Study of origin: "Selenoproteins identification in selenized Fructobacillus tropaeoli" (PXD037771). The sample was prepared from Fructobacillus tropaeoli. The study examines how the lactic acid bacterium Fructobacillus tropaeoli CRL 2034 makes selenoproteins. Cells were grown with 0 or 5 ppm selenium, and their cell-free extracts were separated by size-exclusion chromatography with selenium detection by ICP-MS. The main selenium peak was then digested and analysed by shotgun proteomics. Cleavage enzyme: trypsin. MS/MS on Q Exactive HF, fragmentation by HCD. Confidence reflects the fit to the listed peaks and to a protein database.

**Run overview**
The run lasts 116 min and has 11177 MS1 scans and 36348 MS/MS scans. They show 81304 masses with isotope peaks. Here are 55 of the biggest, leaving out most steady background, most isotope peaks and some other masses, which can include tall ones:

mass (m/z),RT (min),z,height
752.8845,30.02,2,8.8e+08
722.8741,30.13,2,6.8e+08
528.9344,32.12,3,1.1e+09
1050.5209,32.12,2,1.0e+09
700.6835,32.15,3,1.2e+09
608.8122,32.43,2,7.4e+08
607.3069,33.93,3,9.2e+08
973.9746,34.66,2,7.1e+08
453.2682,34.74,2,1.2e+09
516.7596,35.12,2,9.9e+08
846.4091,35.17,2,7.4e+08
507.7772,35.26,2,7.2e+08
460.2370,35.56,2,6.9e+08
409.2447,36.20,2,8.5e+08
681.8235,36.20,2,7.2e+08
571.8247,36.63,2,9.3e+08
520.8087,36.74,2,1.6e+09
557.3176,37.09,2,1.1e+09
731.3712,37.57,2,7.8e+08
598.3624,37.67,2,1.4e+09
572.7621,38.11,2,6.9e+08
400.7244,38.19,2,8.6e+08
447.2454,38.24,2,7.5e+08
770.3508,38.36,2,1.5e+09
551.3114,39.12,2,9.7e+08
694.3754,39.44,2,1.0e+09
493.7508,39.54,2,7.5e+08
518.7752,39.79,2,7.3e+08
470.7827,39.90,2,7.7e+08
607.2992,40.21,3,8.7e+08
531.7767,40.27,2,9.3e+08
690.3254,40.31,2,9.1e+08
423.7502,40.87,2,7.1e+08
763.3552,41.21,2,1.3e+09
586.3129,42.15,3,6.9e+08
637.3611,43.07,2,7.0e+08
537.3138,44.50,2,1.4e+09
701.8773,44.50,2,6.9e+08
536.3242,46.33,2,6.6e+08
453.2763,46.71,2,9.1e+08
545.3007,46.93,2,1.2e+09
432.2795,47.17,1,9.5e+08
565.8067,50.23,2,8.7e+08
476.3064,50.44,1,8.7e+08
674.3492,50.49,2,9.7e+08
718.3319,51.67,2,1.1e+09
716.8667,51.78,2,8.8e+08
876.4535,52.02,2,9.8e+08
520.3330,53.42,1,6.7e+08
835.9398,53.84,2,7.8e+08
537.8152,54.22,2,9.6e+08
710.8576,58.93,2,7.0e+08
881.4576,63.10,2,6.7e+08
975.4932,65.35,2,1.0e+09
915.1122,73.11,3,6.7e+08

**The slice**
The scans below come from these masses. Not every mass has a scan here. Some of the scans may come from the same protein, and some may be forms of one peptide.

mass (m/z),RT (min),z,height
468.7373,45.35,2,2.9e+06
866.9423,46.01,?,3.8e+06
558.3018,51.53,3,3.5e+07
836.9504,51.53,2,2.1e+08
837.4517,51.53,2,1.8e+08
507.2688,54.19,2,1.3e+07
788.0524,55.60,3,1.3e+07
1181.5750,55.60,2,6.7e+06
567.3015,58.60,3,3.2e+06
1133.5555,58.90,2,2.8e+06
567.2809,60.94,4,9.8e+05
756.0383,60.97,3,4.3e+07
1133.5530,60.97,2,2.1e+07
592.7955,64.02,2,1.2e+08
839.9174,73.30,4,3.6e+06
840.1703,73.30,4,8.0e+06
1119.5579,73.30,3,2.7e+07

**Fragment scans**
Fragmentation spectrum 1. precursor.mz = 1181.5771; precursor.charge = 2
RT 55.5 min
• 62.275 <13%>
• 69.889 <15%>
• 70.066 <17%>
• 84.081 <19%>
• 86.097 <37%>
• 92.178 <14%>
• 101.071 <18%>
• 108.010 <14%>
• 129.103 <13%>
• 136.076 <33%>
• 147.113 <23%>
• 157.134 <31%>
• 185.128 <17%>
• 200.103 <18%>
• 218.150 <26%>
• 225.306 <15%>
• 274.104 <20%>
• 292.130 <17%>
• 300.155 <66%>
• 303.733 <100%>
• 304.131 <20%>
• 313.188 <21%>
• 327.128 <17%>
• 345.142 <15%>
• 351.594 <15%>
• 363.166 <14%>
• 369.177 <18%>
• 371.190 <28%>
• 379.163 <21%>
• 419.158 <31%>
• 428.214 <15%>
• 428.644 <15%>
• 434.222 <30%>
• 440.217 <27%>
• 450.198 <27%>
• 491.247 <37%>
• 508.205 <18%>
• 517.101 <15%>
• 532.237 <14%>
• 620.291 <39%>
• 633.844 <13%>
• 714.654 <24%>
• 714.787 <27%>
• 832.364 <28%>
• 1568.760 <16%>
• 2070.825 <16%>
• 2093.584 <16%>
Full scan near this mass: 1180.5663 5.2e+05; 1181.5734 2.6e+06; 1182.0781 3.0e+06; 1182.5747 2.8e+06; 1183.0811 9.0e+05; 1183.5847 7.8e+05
Interpreted peaks:
m/z 147.113: y1 +K
m/z 218.150: y2 +A
m/z 434.222: y4 +SE
m/z 491.247: y5 +G
m/z 620.291: y6 +E
m/z 832.364: y8 +PD
m/z 185.128: b2 +AI
m/z 300.155: b3 +D
m/z 371.190: b4 +A
m/z 129.103: y1-H2O
m/z 440.217: b5-H2O
m/z 157.134: a2
m/z 274.104: int(DAS)
m/z 313.188: int(QAL)
m/z 345.142: int(GSEA)
m/z 363.166: int(YQA)
m/z 379.163: int(SYQ)
m/z 428.214: int(QALD)
m/z 450.198: int(ASYQ)
m/z 70.066: immonium P
m/z 84.081: immonium K-NH3
m/z 86.097: immonium L/I
m/z 101.071: immonium Q
m/z 136.076: immonium Y
Top hit: AIDASYQALDQAGLLPDEGSEAK [90%]

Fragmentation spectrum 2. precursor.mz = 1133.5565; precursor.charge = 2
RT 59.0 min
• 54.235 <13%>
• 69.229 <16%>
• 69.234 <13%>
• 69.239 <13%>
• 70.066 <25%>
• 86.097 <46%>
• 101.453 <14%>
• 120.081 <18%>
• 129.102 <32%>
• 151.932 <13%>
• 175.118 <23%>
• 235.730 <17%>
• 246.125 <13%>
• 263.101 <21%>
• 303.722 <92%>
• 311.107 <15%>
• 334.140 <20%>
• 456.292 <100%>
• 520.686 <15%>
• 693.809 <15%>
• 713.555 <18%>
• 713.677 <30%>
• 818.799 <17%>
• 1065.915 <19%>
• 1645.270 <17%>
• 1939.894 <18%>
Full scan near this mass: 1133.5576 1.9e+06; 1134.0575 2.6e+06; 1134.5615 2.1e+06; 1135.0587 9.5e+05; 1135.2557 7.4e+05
Interpreted peaks:
m/z 175.118: y1 +R
m/z 456.292: y4 +PAL
m/z 263.101: b2 +FD
m/z 334.140: b3 +A
m/z 70.066: immonium P
m/z 86.097: immonium L/I
m/z 120.081: immonium F
Top hit: FDATETGISVAGQVDGFDPALR [60%]

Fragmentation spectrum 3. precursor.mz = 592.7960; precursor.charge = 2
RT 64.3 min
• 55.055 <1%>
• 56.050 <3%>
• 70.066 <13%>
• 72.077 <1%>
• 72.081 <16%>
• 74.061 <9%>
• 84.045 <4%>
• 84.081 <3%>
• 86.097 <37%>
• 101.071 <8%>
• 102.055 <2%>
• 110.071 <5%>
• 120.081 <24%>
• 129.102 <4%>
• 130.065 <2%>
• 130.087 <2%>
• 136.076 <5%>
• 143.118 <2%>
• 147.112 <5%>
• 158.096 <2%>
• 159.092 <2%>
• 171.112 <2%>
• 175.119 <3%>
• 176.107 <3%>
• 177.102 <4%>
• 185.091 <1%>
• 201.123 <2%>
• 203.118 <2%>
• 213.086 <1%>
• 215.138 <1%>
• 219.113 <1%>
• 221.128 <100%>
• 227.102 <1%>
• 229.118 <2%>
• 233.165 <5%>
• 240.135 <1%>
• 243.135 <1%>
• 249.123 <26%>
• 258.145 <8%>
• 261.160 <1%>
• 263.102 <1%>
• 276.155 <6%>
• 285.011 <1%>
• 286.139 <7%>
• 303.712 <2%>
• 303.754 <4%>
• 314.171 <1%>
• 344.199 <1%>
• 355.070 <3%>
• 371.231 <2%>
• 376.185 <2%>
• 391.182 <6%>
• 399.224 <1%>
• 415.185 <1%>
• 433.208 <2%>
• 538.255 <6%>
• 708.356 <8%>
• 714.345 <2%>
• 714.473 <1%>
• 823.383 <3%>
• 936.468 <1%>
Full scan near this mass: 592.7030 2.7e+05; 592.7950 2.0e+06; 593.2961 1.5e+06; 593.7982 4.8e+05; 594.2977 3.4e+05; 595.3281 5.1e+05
Interpreted peaks:
m/z 147.112: y1 +K
m/z 276.155: y2 +E
m/z 391.182: y3 +D
m/z 538.255: y4 +F
m/z 708.356: y6 +GL
m/z 823.383: y7 +D
m/z 936.468: y8 +L
m/z 249.123: b2 +TF
m/z 129.102: y1-H2O
m/z 130.087: y1-NH3
m/z 258.145: y2-H2O
m/z 344.199: b3-H2O
m/z 74.061: a1
m/z 221.128: a2
m/z 143.118: int(GL-CO)
m/z 171.112: int(GL)
m/z 201.123: int(LD-CO)
m/z 229.118: int(LD)
m/z 233.165: int(FL-CO)
m/z 261.160: int(FL)
m/z 263.102: int(FD)
m/z 286.139: int(LDG)
m/z 376.185: int(FLD)
m/z 399.224: int(LDGL)
m/z 433.208: int(FLDG)
m/z 84.045: immonium E-H2O
m/z 84.081: immonium K-NH3
m/z 86.097: immonium L/I
m/z 102.055: immonium E
m/z 120.081: immonium F
Top hit: TFLDGLFDEK [99%]

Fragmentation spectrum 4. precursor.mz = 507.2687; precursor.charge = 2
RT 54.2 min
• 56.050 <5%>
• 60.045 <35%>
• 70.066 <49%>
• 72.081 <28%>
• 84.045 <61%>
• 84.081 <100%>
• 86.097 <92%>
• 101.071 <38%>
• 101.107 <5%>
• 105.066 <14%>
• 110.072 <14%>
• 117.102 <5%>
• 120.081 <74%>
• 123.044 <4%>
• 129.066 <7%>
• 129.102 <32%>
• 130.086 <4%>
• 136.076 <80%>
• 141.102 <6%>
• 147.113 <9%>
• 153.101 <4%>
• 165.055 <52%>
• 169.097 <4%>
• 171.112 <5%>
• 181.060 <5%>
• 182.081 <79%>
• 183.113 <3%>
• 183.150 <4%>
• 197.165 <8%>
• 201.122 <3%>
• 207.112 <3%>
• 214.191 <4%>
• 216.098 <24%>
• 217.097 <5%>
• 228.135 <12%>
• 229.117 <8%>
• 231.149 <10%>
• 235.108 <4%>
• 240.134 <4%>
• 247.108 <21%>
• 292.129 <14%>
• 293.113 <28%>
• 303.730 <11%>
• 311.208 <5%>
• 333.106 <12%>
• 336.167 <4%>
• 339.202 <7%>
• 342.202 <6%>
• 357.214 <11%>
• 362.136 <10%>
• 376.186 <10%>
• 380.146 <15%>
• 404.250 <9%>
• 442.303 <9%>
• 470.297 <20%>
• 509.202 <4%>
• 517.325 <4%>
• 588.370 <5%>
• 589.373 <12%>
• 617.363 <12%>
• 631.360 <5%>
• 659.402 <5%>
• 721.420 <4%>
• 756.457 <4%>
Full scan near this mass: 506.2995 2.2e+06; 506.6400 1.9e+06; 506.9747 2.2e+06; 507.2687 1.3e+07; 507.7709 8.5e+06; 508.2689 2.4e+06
Interpreted peaks:
m/z 182.081: y1 +Y
m/z 357.214: b3 +KLD
m/z 470.297: b4 +L
m/z 617.363: b5 +F
m/z 292.129: y2-H2O
m/z 293.113: y2-NH3
m/z 380.146: y3-NH3
m/z 339.202: b3-H2O
m/z 101.107: a1
m/z 214.191: a2
m/z 442.303: a4
m/z 589.373: a5
m/z 342.202: int(LDL)
m/z 376.186: int(DLF)
m/z 60.045: immonium S
m/z 84.045: immonium Q-NH3
m/z 84.081: immonium K-NH3
m/z 86.097: immonium L/I
m/z 101.071: immonium Q
m/z 120.081: immonium F
m/z 136.076: immonium Y
Top hit: KLDLFSQY [95%]

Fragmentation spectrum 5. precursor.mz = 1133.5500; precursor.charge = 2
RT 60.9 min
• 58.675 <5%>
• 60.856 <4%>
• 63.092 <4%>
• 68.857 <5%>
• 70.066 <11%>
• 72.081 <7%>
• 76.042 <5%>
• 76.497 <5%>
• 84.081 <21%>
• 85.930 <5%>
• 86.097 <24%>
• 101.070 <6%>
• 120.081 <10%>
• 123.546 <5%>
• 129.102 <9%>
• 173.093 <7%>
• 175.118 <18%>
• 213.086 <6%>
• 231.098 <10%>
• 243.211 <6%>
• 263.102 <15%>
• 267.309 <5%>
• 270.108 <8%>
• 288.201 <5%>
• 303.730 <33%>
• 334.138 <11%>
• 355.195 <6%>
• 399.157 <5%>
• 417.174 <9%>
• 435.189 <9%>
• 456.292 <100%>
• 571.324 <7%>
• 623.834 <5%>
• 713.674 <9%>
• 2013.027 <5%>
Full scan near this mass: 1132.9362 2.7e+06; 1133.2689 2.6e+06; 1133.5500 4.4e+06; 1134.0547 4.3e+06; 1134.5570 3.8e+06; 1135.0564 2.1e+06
Interpreted peaks:
m/z 175.118: y1 +R
m/z 288.201: y2 +L
m/z 456.292: y4 +PA
m/z 571.324: y5 +D
m/z 263.102: b2 +FD
m/z 334.138: b3 +A
m/z 435.189: b4 +T
m/z 417.174: b4-H2O
m/z 173.093: int(AT)
m/z 213.086: int(DP)
m/z 231.098: int(TE)
m/z 70.066: immonium P
m/z 72.081: immonium V
m/z 86.097: immonium L/I
m/z 101.070: immonium Q
m/z 120.081: immonium F
Top hit: FDATETGISVAGQVDGFDPALR [90%]

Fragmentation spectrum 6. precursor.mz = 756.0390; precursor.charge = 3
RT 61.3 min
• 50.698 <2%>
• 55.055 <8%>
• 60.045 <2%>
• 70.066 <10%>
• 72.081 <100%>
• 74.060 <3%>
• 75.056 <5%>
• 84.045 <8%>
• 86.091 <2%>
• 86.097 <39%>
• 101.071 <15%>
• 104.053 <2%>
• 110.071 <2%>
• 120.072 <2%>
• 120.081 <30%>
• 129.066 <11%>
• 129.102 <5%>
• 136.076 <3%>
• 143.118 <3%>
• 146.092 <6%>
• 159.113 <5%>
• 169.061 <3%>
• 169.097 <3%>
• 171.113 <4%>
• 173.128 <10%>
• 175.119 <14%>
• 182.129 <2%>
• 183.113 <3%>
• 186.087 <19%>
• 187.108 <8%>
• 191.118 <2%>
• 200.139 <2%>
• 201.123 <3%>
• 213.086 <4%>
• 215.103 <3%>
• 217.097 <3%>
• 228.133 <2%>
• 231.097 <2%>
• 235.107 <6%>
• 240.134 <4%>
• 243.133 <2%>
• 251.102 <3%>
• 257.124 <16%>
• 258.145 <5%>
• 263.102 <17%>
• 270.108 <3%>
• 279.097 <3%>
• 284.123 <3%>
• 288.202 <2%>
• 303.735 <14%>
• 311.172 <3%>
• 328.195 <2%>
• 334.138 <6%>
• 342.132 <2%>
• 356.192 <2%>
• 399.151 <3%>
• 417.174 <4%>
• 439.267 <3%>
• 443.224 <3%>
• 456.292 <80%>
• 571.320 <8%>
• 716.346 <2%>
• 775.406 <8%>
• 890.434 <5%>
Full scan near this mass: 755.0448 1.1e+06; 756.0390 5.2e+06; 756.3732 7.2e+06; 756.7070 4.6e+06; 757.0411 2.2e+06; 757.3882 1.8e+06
The same neutral mass as scan 5, at another charge and at about the same time. Shared peaks include scan 5's b2, b3, y1, y2, y4 and y5.
Interpreted peaks:
m/z 175.119: y1 +R
m/z 288.202: y2 +L
m/z 456.292: y4 +PA
m/z 571.320: y5 +D
m/z 775.406: y7 +GF
m/z 890.434: y8 +D
m/z 263.102: b2 +FD
m/z 334.138: b3 +A
m/z 439.267: y4-NH3
m/z 417.174: b4-H2O
m/z 235.107: a2
m/z 129.066: int(AG)
m/z 143.118: int(GI-CO)
m/z 159.113: int(SV-CO)
m/z 169.097: int(PA)
m/z 171.113: int(GI)
m/z 173.128: int(IS-CO)
m/z 183.113: int(IS-H2O)
m/z 186.087: int(GQ)
m/z 187.108: int(SV)
m/z 200.139: int(QV-CO)
m/z 201.123: int(IS)
m/z 213.086: int(DP)
m/z 215.103: int(VD)
m/z 228.133: int(QV)
m/z 231.097: int(TE)
m/z 240.134: int(GIS-H2O)
m/z 257.124: int(AGQ)
m/z 258.145: int(GIS)
m/z 284.123: int(DPA)
m/z 356.192: int(VAGQ)
m/z 60.045: immonium S
m/z 70.066: immonium P
m/z 72.081: immonium V
m/z 74.060: immonium T
m/z 84.045: immonium E-H2O
m/z 86.097: immonium L/I
m/z 101.071: immonium Q
m/z 120.081: immonium F
Top hit: FDATETGISVAGQVDGFDPALR [90%]

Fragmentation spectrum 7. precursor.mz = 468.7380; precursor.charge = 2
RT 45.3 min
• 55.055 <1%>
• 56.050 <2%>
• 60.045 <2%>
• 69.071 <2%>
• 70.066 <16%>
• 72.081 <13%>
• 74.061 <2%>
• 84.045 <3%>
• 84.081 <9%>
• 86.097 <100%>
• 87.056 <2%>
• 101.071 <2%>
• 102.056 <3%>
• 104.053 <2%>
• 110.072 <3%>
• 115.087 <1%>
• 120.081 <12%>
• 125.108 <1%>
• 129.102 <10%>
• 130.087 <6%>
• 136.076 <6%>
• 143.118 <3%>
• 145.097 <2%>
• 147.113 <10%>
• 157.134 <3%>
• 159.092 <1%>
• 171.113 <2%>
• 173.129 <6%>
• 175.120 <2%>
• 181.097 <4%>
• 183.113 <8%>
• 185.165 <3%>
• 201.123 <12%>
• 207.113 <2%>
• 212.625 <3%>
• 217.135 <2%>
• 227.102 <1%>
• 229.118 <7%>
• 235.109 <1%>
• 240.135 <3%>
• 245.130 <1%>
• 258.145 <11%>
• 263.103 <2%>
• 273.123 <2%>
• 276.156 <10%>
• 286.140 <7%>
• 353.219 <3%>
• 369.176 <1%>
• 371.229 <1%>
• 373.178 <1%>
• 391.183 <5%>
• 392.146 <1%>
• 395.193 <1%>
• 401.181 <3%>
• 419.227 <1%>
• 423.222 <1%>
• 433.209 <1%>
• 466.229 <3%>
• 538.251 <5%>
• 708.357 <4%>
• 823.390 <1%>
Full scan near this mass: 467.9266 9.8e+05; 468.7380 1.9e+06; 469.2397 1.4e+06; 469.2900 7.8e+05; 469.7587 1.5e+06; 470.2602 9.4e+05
Against scan 3, the neutral mass is about 248.12 Da lighter. Shared peaks include scan 3's y1, y2, y3, y4, y6 and y7.
Interpreted peaks:
m/z 147.113: y1 +K
m/z 276.156: y2 +E
m/z 391.183: y3 +D
m/z 538.251: y4 +F
m/z 708.357: y6 +GL
m/z 823.390: y7 +D
m/z 229.118: b2 +LD
m/z 286.140: b3 +G
m/z 129.102: y1-H2O
m/z 130.087: y1-NH3
m/z 201.123: a2
m/z 258.145: a3
m/z 143.118: int(GL-CO)
m/z 171.113: int(GL)
m/z 235.109: int(FD-CO)
m/z 263.103: int(FD)
m/z 392.146: int(FDE)
m/z 433.209: int(DGLF)
m/z 84.045: immonium E-H2O
m/z 84.081: immonium K-NH3
m/z 86.097: immonium L/I
m/z 102.056: immonium E
m/z 120.081: immonium F
Top hit: LDGLFDEK [99%]

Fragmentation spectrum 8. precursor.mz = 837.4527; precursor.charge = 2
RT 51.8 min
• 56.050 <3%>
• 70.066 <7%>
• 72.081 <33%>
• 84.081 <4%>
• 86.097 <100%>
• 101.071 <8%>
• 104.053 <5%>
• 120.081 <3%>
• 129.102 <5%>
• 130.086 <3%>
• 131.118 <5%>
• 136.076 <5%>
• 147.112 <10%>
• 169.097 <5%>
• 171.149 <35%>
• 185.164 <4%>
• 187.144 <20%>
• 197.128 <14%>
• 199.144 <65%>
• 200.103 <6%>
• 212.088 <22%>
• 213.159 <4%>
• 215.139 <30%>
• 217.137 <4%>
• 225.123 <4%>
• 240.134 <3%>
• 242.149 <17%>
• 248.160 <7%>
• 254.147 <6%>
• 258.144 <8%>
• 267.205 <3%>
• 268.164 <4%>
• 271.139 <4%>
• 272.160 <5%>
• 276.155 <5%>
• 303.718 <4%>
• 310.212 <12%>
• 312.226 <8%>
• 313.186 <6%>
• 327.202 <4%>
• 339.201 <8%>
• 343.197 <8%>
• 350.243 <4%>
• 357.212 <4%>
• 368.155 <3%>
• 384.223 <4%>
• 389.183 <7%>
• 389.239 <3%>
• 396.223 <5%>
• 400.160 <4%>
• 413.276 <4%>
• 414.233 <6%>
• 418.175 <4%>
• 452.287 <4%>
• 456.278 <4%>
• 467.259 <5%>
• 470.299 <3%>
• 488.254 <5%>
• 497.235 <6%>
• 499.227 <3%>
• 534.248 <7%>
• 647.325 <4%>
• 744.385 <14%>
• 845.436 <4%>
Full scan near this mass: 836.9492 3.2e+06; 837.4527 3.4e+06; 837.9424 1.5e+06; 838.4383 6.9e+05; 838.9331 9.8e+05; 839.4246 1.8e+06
Interpreted peaks:
m/z 147.112: y1 +K
m/z 248.160: y2 +T
m/z 534.248: y5 +GND
m/z 647.325: y6 +L
m/z 744.385: y7 +P
m/z 845.436: y8 +T
m/z 199.144: b2 +VV
m/z 312.226: b3 +I
m/z 413.276: b4 +T
m/z 470.299: b5 +G
m/z 129.102: y1-H2O
m/z 130.086: y1-NH3
m/z 452.287: b5-H2O
m/z 171.149: a2
m/z 185.164: int(VI-CO)
m/z 187.144: int(IT-CO)
m/z 197.128: int(IT-H2O)
m/z 213.159: int(VI)
m/z 215.139: int(IT)
m/z 254.147: int(ITG-H2O)
m/z 268.164: int(PLG)
m/z 272.160: int(ITG)
m/z 497.235: int(PLGND)
m/z 70.066: immonium P
m/z 72.081: immonium V
m/z 84.081: immonium K-NH3
m/z 86.097: immonium L/I
m/z 104.053: immonium M
Top hit: VVITGMGAVTPLGNDTK with an M+1 precursor [99%]

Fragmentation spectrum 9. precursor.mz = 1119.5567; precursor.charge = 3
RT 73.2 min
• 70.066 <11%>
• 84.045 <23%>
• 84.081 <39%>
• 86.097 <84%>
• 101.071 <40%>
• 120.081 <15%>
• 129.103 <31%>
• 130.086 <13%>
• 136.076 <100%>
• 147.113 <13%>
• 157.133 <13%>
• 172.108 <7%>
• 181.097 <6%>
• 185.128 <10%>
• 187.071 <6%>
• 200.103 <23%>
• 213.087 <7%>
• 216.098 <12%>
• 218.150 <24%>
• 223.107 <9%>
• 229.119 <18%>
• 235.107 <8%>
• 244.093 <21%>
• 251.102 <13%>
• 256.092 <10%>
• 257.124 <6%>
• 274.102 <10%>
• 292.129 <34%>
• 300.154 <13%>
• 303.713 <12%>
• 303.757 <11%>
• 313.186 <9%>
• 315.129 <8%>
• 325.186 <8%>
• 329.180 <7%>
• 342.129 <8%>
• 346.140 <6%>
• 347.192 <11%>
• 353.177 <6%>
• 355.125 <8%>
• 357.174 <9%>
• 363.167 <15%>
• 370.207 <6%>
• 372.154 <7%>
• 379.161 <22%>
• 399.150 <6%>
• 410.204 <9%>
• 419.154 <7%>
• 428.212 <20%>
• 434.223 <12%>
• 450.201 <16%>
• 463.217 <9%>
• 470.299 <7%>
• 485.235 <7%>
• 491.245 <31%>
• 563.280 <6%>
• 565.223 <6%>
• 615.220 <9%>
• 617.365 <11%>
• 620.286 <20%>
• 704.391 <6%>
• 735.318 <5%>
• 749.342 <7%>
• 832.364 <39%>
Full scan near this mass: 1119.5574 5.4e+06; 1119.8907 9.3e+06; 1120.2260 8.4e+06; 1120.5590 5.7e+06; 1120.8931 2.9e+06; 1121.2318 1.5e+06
Compared with scan 1, this peptide measures about 994.51 Da heavier. The peaks in common include scan 1's y1, y2, y4, y5, y6 and y8.
Interpreted peaks:
m/z 147.113: y1 +K
m/z 218.150: y2 +A
m/z 347.192: y3 +E
m/z 434.223: y4 +S
m/z 491.245: y5 +G
m/z 620.286: y6 +E
m/z 735.318: y7 +D
m/z 832.364: y8 +P
m/z 470.299: b4
m/z 617.365: b5 +F
m/z 704.391: b6 +S
m/z 129.103: y1-H2O
m/z 130.086: y1-NH3
m/z 329.180: y3-H2O
m/z 157.133: int(AI-CO)
m/z 172.108: int(QA-CO)
m/z 185.128: int(AI)
m/z 187.071: int(DA)
m/z 200.103: int(QA)
m/z 213.087: int(PD)
m/z 216.098: int(SQ)
m/z 223.107: int(SY-CO)
m/z 229.119: int(LD)
m/z 235.107: int(FS)
m/z 244.093: int(DQ)
m/z 251.102: int(SY)
m/z 256.092: int(DAS-H2O)
m/z 257.124: int(QAG)
m/z 274.102: int(DAS)
m/z 292.129: int(QY)
m/z 300.154: int(AID)
m/z 313.186: int(QAL)
m/z 315.129: int(DQA)
m/z 342.129: int(PDE)
m/z 357.174: int(LDQ)
m/z 363.167: int(FSQ)
m/z 370.207: int(QAGL)
m/z 372.154: int(DQAG)
m/z 379.161: int(SQY)
m/z 399.150: int(PDEG)
m/z 428.212: int(QALD)
m/z 450.201: int(SQYA)
m/z 463.217: int(DLFS)
m/z 615.220: int(PDEGSE)
m/z 70.066: immonium P
m/z 84.045: immonium E-H2O
m/z 84.081: immonium K-NH3
m/z 86.097: immonium L/I
m/z 101.071: immonium Q
m/z 120.081: immonium F
m/z 136.076: immonium Y
Top hit: KLDLFSQYAIDASYQALDQAGLLPDEGSEAK [90%]

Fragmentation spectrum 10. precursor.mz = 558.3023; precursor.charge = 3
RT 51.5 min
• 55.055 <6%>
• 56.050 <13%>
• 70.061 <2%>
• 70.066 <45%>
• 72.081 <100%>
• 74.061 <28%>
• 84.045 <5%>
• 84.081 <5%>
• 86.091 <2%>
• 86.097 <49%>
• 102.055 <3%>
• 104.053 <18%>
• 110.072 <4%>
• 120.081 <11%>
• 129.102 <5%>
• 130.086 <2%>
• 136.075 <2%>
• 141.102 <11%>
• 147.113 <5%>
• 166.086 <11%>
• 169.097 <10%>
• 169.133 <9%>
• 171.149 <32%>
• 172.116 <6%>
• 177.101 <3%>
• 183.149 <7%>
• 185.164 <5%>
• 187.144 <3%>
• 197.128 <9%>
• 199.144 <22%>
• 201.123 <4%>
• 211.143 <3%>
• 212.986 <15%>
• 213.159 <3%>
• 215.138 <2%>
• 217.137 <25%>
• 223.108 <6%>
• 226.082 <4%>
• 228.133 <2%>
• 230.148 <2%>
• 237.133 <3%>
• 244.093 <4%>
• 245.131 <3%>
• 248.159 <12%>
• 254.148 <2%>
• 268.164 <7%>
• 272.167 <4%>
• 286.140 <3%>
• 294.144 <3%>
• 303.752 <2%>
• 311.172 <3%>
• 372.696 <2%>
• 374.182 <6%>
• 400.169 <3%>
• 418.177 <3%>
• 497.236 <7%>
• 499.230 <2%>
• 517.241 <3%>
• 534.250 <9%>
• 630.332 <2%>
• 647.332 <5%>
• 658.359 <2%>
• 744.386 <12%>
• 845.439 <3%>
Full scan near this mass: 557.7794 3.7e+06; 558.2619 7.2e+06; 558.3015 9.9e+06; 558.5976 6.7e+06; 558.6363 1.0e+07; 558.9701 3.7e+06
Interpreted peaks:
m/z 147.113: y1 +K
m/z 74.061: y1²⁺
m/z 248.159: y2 +T
m/z 534.250: y5 +GND
m/z 647.332: y6 +L
m/z 744.386: y7 +P
m/z 372.696: y7²⁺
m/z 845.439: y8 +T
m/z 199.144: b2 +VV
m/z 658.359: b7
m/z 129.102: y1-H2O
m/z 130.086: y1-NH3
m/z 230.148: y2-H2O
m/z 171.149: a2
m/z 183.149: int(PL-CO)
m/z 185.164: int(VI-CO)
m/z 187.144: int(IT-CO)
m/z 197.128: int(IT-H2O)
m/z 201.123: int(VT)
m/z 211.143: int(PL)
m/z 213.159: int(VI)
m/z 215.138: int(IT)
m/z 228.133: int(GAV)
m/z 268.164: int(PLG)
m/z 497.236: int(PLGND)
m/z 70.066: immonium P
m/z 72.081: immonium V
m/z 84.081: immonium K-NH3
m/z 86.097: immonium L/I
m/z 104.053: immonium M
Top hit: VVITGMGAVTPLGNDTK [99%]

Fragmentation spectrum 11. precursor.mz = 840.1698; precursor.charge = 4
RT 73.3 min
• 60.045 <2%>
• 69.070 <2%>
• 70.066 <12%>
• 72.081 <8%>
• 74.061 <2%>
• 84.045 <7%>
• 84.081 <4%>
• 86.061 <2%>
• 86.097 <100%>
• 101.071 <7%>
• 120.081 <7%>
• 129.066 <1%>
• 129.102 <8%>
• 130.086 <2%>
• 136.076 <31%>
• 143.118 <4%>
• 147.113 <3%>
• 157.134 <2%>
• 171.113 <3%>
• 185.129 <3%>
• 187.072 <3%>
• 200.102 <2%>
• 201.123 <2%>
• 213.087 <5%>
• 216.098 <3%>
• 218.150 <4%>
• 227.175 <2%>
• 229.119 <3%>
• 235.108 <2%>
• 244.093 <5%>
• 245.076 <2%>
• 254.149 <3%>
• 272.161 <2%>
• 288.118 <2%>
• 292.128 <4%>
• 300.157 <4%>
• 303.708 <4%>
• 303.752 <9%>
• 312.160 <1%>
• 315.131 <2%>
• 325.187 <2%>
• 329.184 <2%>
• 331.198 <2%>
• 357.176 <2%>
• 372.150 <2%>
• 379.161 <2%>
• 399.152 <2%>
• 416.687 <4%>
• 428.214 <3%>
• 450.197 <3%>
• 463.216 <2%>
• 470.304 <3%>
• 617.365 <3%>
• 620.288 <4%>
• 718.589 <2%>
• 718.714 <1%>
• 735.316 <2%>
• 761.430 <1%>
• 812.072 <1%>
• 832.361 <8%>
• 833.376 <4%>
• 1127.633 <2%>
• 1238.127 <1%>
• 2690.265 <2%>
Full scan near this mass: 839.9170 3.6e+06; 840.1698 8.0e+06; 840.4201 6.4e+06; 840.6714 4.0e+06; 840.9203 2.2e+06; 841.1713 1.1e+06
Interpreted peaks:
m/z 147.113: y1 +K
m/z 74.061: y1²⁺
m/z 218.150: y2 +A
m/z 620.288: y6
m/z 735.316: y7 +D
m/z 832.361: y8 +P
m/z 416.687: y8²⁺
m/z 617.365: b5
m/z 129.102: y1-H2O
m/z 130.086: y1-NH3
m/z 201.123: y2-NH3
m/z 329.184: y3-H2O
m/z 129.066: int(AG)
m/z 143.118: int(GL-CO)
m/z 157.134: int(AI-CO)
m/z 171.113: int(GL)
m/z 185.129: int(AI)
m/z 187.072: int(DA)
m/z 200.102: int(QA)
m/z 213.087: int(PD)
m/z 216.098: int(SQ)
m/z 227.175: int(LL)
m/z 229.119: int(LD)
m/z 235.108: int(FS)
m/z 244.093: int(DQ)
m/z 245.076: int(DE)
m/z 288.118: int(SEA)
m/z 292.128: int(QY)
m/z 300.157: int(AID)
m/z 315.131: int(DQA)
m/z 357.176: int(LDQ)
m/z 372.150: int(DQAG)
m/z 379.161: int(SQY)
m/z 399.152: int(PDEG)
m/z 428.214: int(QALD)
m/z 450.197: int(SQYA)
m/z 463.216: int(DLFS)
m/z 60.045: immonium S
m/z 70.066: immonium P
m/z 84.045: immonium E-H2O
m/z 84.081: immonium K-NH3
m/z 86.097: immonium L/I
m/z 101.071: immonium Q
m/z 120.081: immonium F
m/z 136.076: immonium Y
Top hit: KLDLFSQYAIDASYQALDQAGLLPDEGSEAK with an M+1 precursor [60%]

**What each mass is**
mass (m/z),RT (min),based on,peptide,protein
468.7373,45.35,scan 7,LDGLFDEK,3-oxoacyl-[acyl-carrier-protein] synthase 2 (A0ABN9YS26)
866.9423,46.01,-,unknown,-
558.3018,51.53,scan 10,VVITGMGAVTPLGNDTK,3-oxoacyl-[acyl-carrier-protein] synthase 2 (A0ABN9YS26)
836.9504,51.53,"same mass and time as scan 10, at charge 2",VVITGMGAVTPLGNDTK,3-oxoacyl-[acyl-carrier-protein] synthase 2 (A0ABN9YS26)
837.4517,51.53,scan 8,VVITGMGAVTPLGNDTK with an M+1 precursor,3-oxoacyl-[acyl-carrier-protein] synthase 2 (A0ABN9YS26)
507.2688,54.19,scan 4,KLDLFSQY,3-oxoacyl-[acyl-carrier-protein] synthase 2 (A0ABN9YS26)
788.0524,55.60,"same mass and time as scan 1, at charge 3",AIDASYQALDQAGLLPDEGSEAK,3-oxoacyl-[acyl-carrier-protein] synthase 2 (A0ABN9YS26)
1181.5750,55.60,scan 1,AIDASYQALDQAGLLPDEGSEAK,3-oxoacyl-[acyl-carrier-protein] synthase 2 (A0ABN9YS26)
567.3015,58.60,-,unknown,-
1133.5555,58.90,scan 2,FDATETGISVAGQVDGFDPALR (uncertain),"3-oxoacyl-[acyl-carrier-protein] synthase 2 (A0ABN9YS26), if the peptide is right"
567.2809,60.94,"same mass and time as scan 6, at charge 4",FDATETGISVAGQVDGFDPALR,3-oxoacyl-[acyl-carrier-protein] synthase 2 (A0ABN9YS26)
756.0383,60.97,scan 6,FDATETGISVAGQVDGFDPALR,3-oxoacyl-[acyl-carrier-protein] synthase 2 (A0ABN9YS26)
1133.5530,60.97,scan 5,FDATETGISVAGQVDGFDPALR,3-oxoacyl-[acyl-carrier-protein] synthase 2 (A0ABN9YS26)
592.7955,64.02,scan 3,TFLDGLFDEK,3-oxoacyl-[acyl-carrier-protein] synthase 2 (A0ABN9YS26)
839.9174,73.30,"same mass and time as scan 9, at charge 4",KLDLFSQYAIDASYQALDQAGLLPDEGSEAK,3-oxoacyl-[acyl-carrier-protein] synthase 2 (A0ABN9YS26)
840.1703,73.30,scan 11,KLDLFSQYAIDASYQALDQAGLLPDEGSEAK with an M+1 precursor (uncertain),"3-oxoacyl-[acyl-carrier-protein] synthase 2 (A0ABN9YS26), if the peptide is right"
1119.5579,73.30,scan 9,KLDLFSQYAIDASYQALDQAGLLPDEGSEAK,3-oxoacyl-[acyl-carrier-protein] synthase 2 (A0ABN9YS26)

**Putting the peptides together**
- Scans 1, 3, 4, 5, 6, 7, 8, 9 and 10: 7 peptides of 3-oxoacyl-[acyl-carrier-protein] synthase 2 (R53137_KAKDMLNK_00838, A0ABN9YS26). These scans cover residues 4-30, 39-60 and 68-98 of its 416 residues. Scans 2 and 11 may belong here too.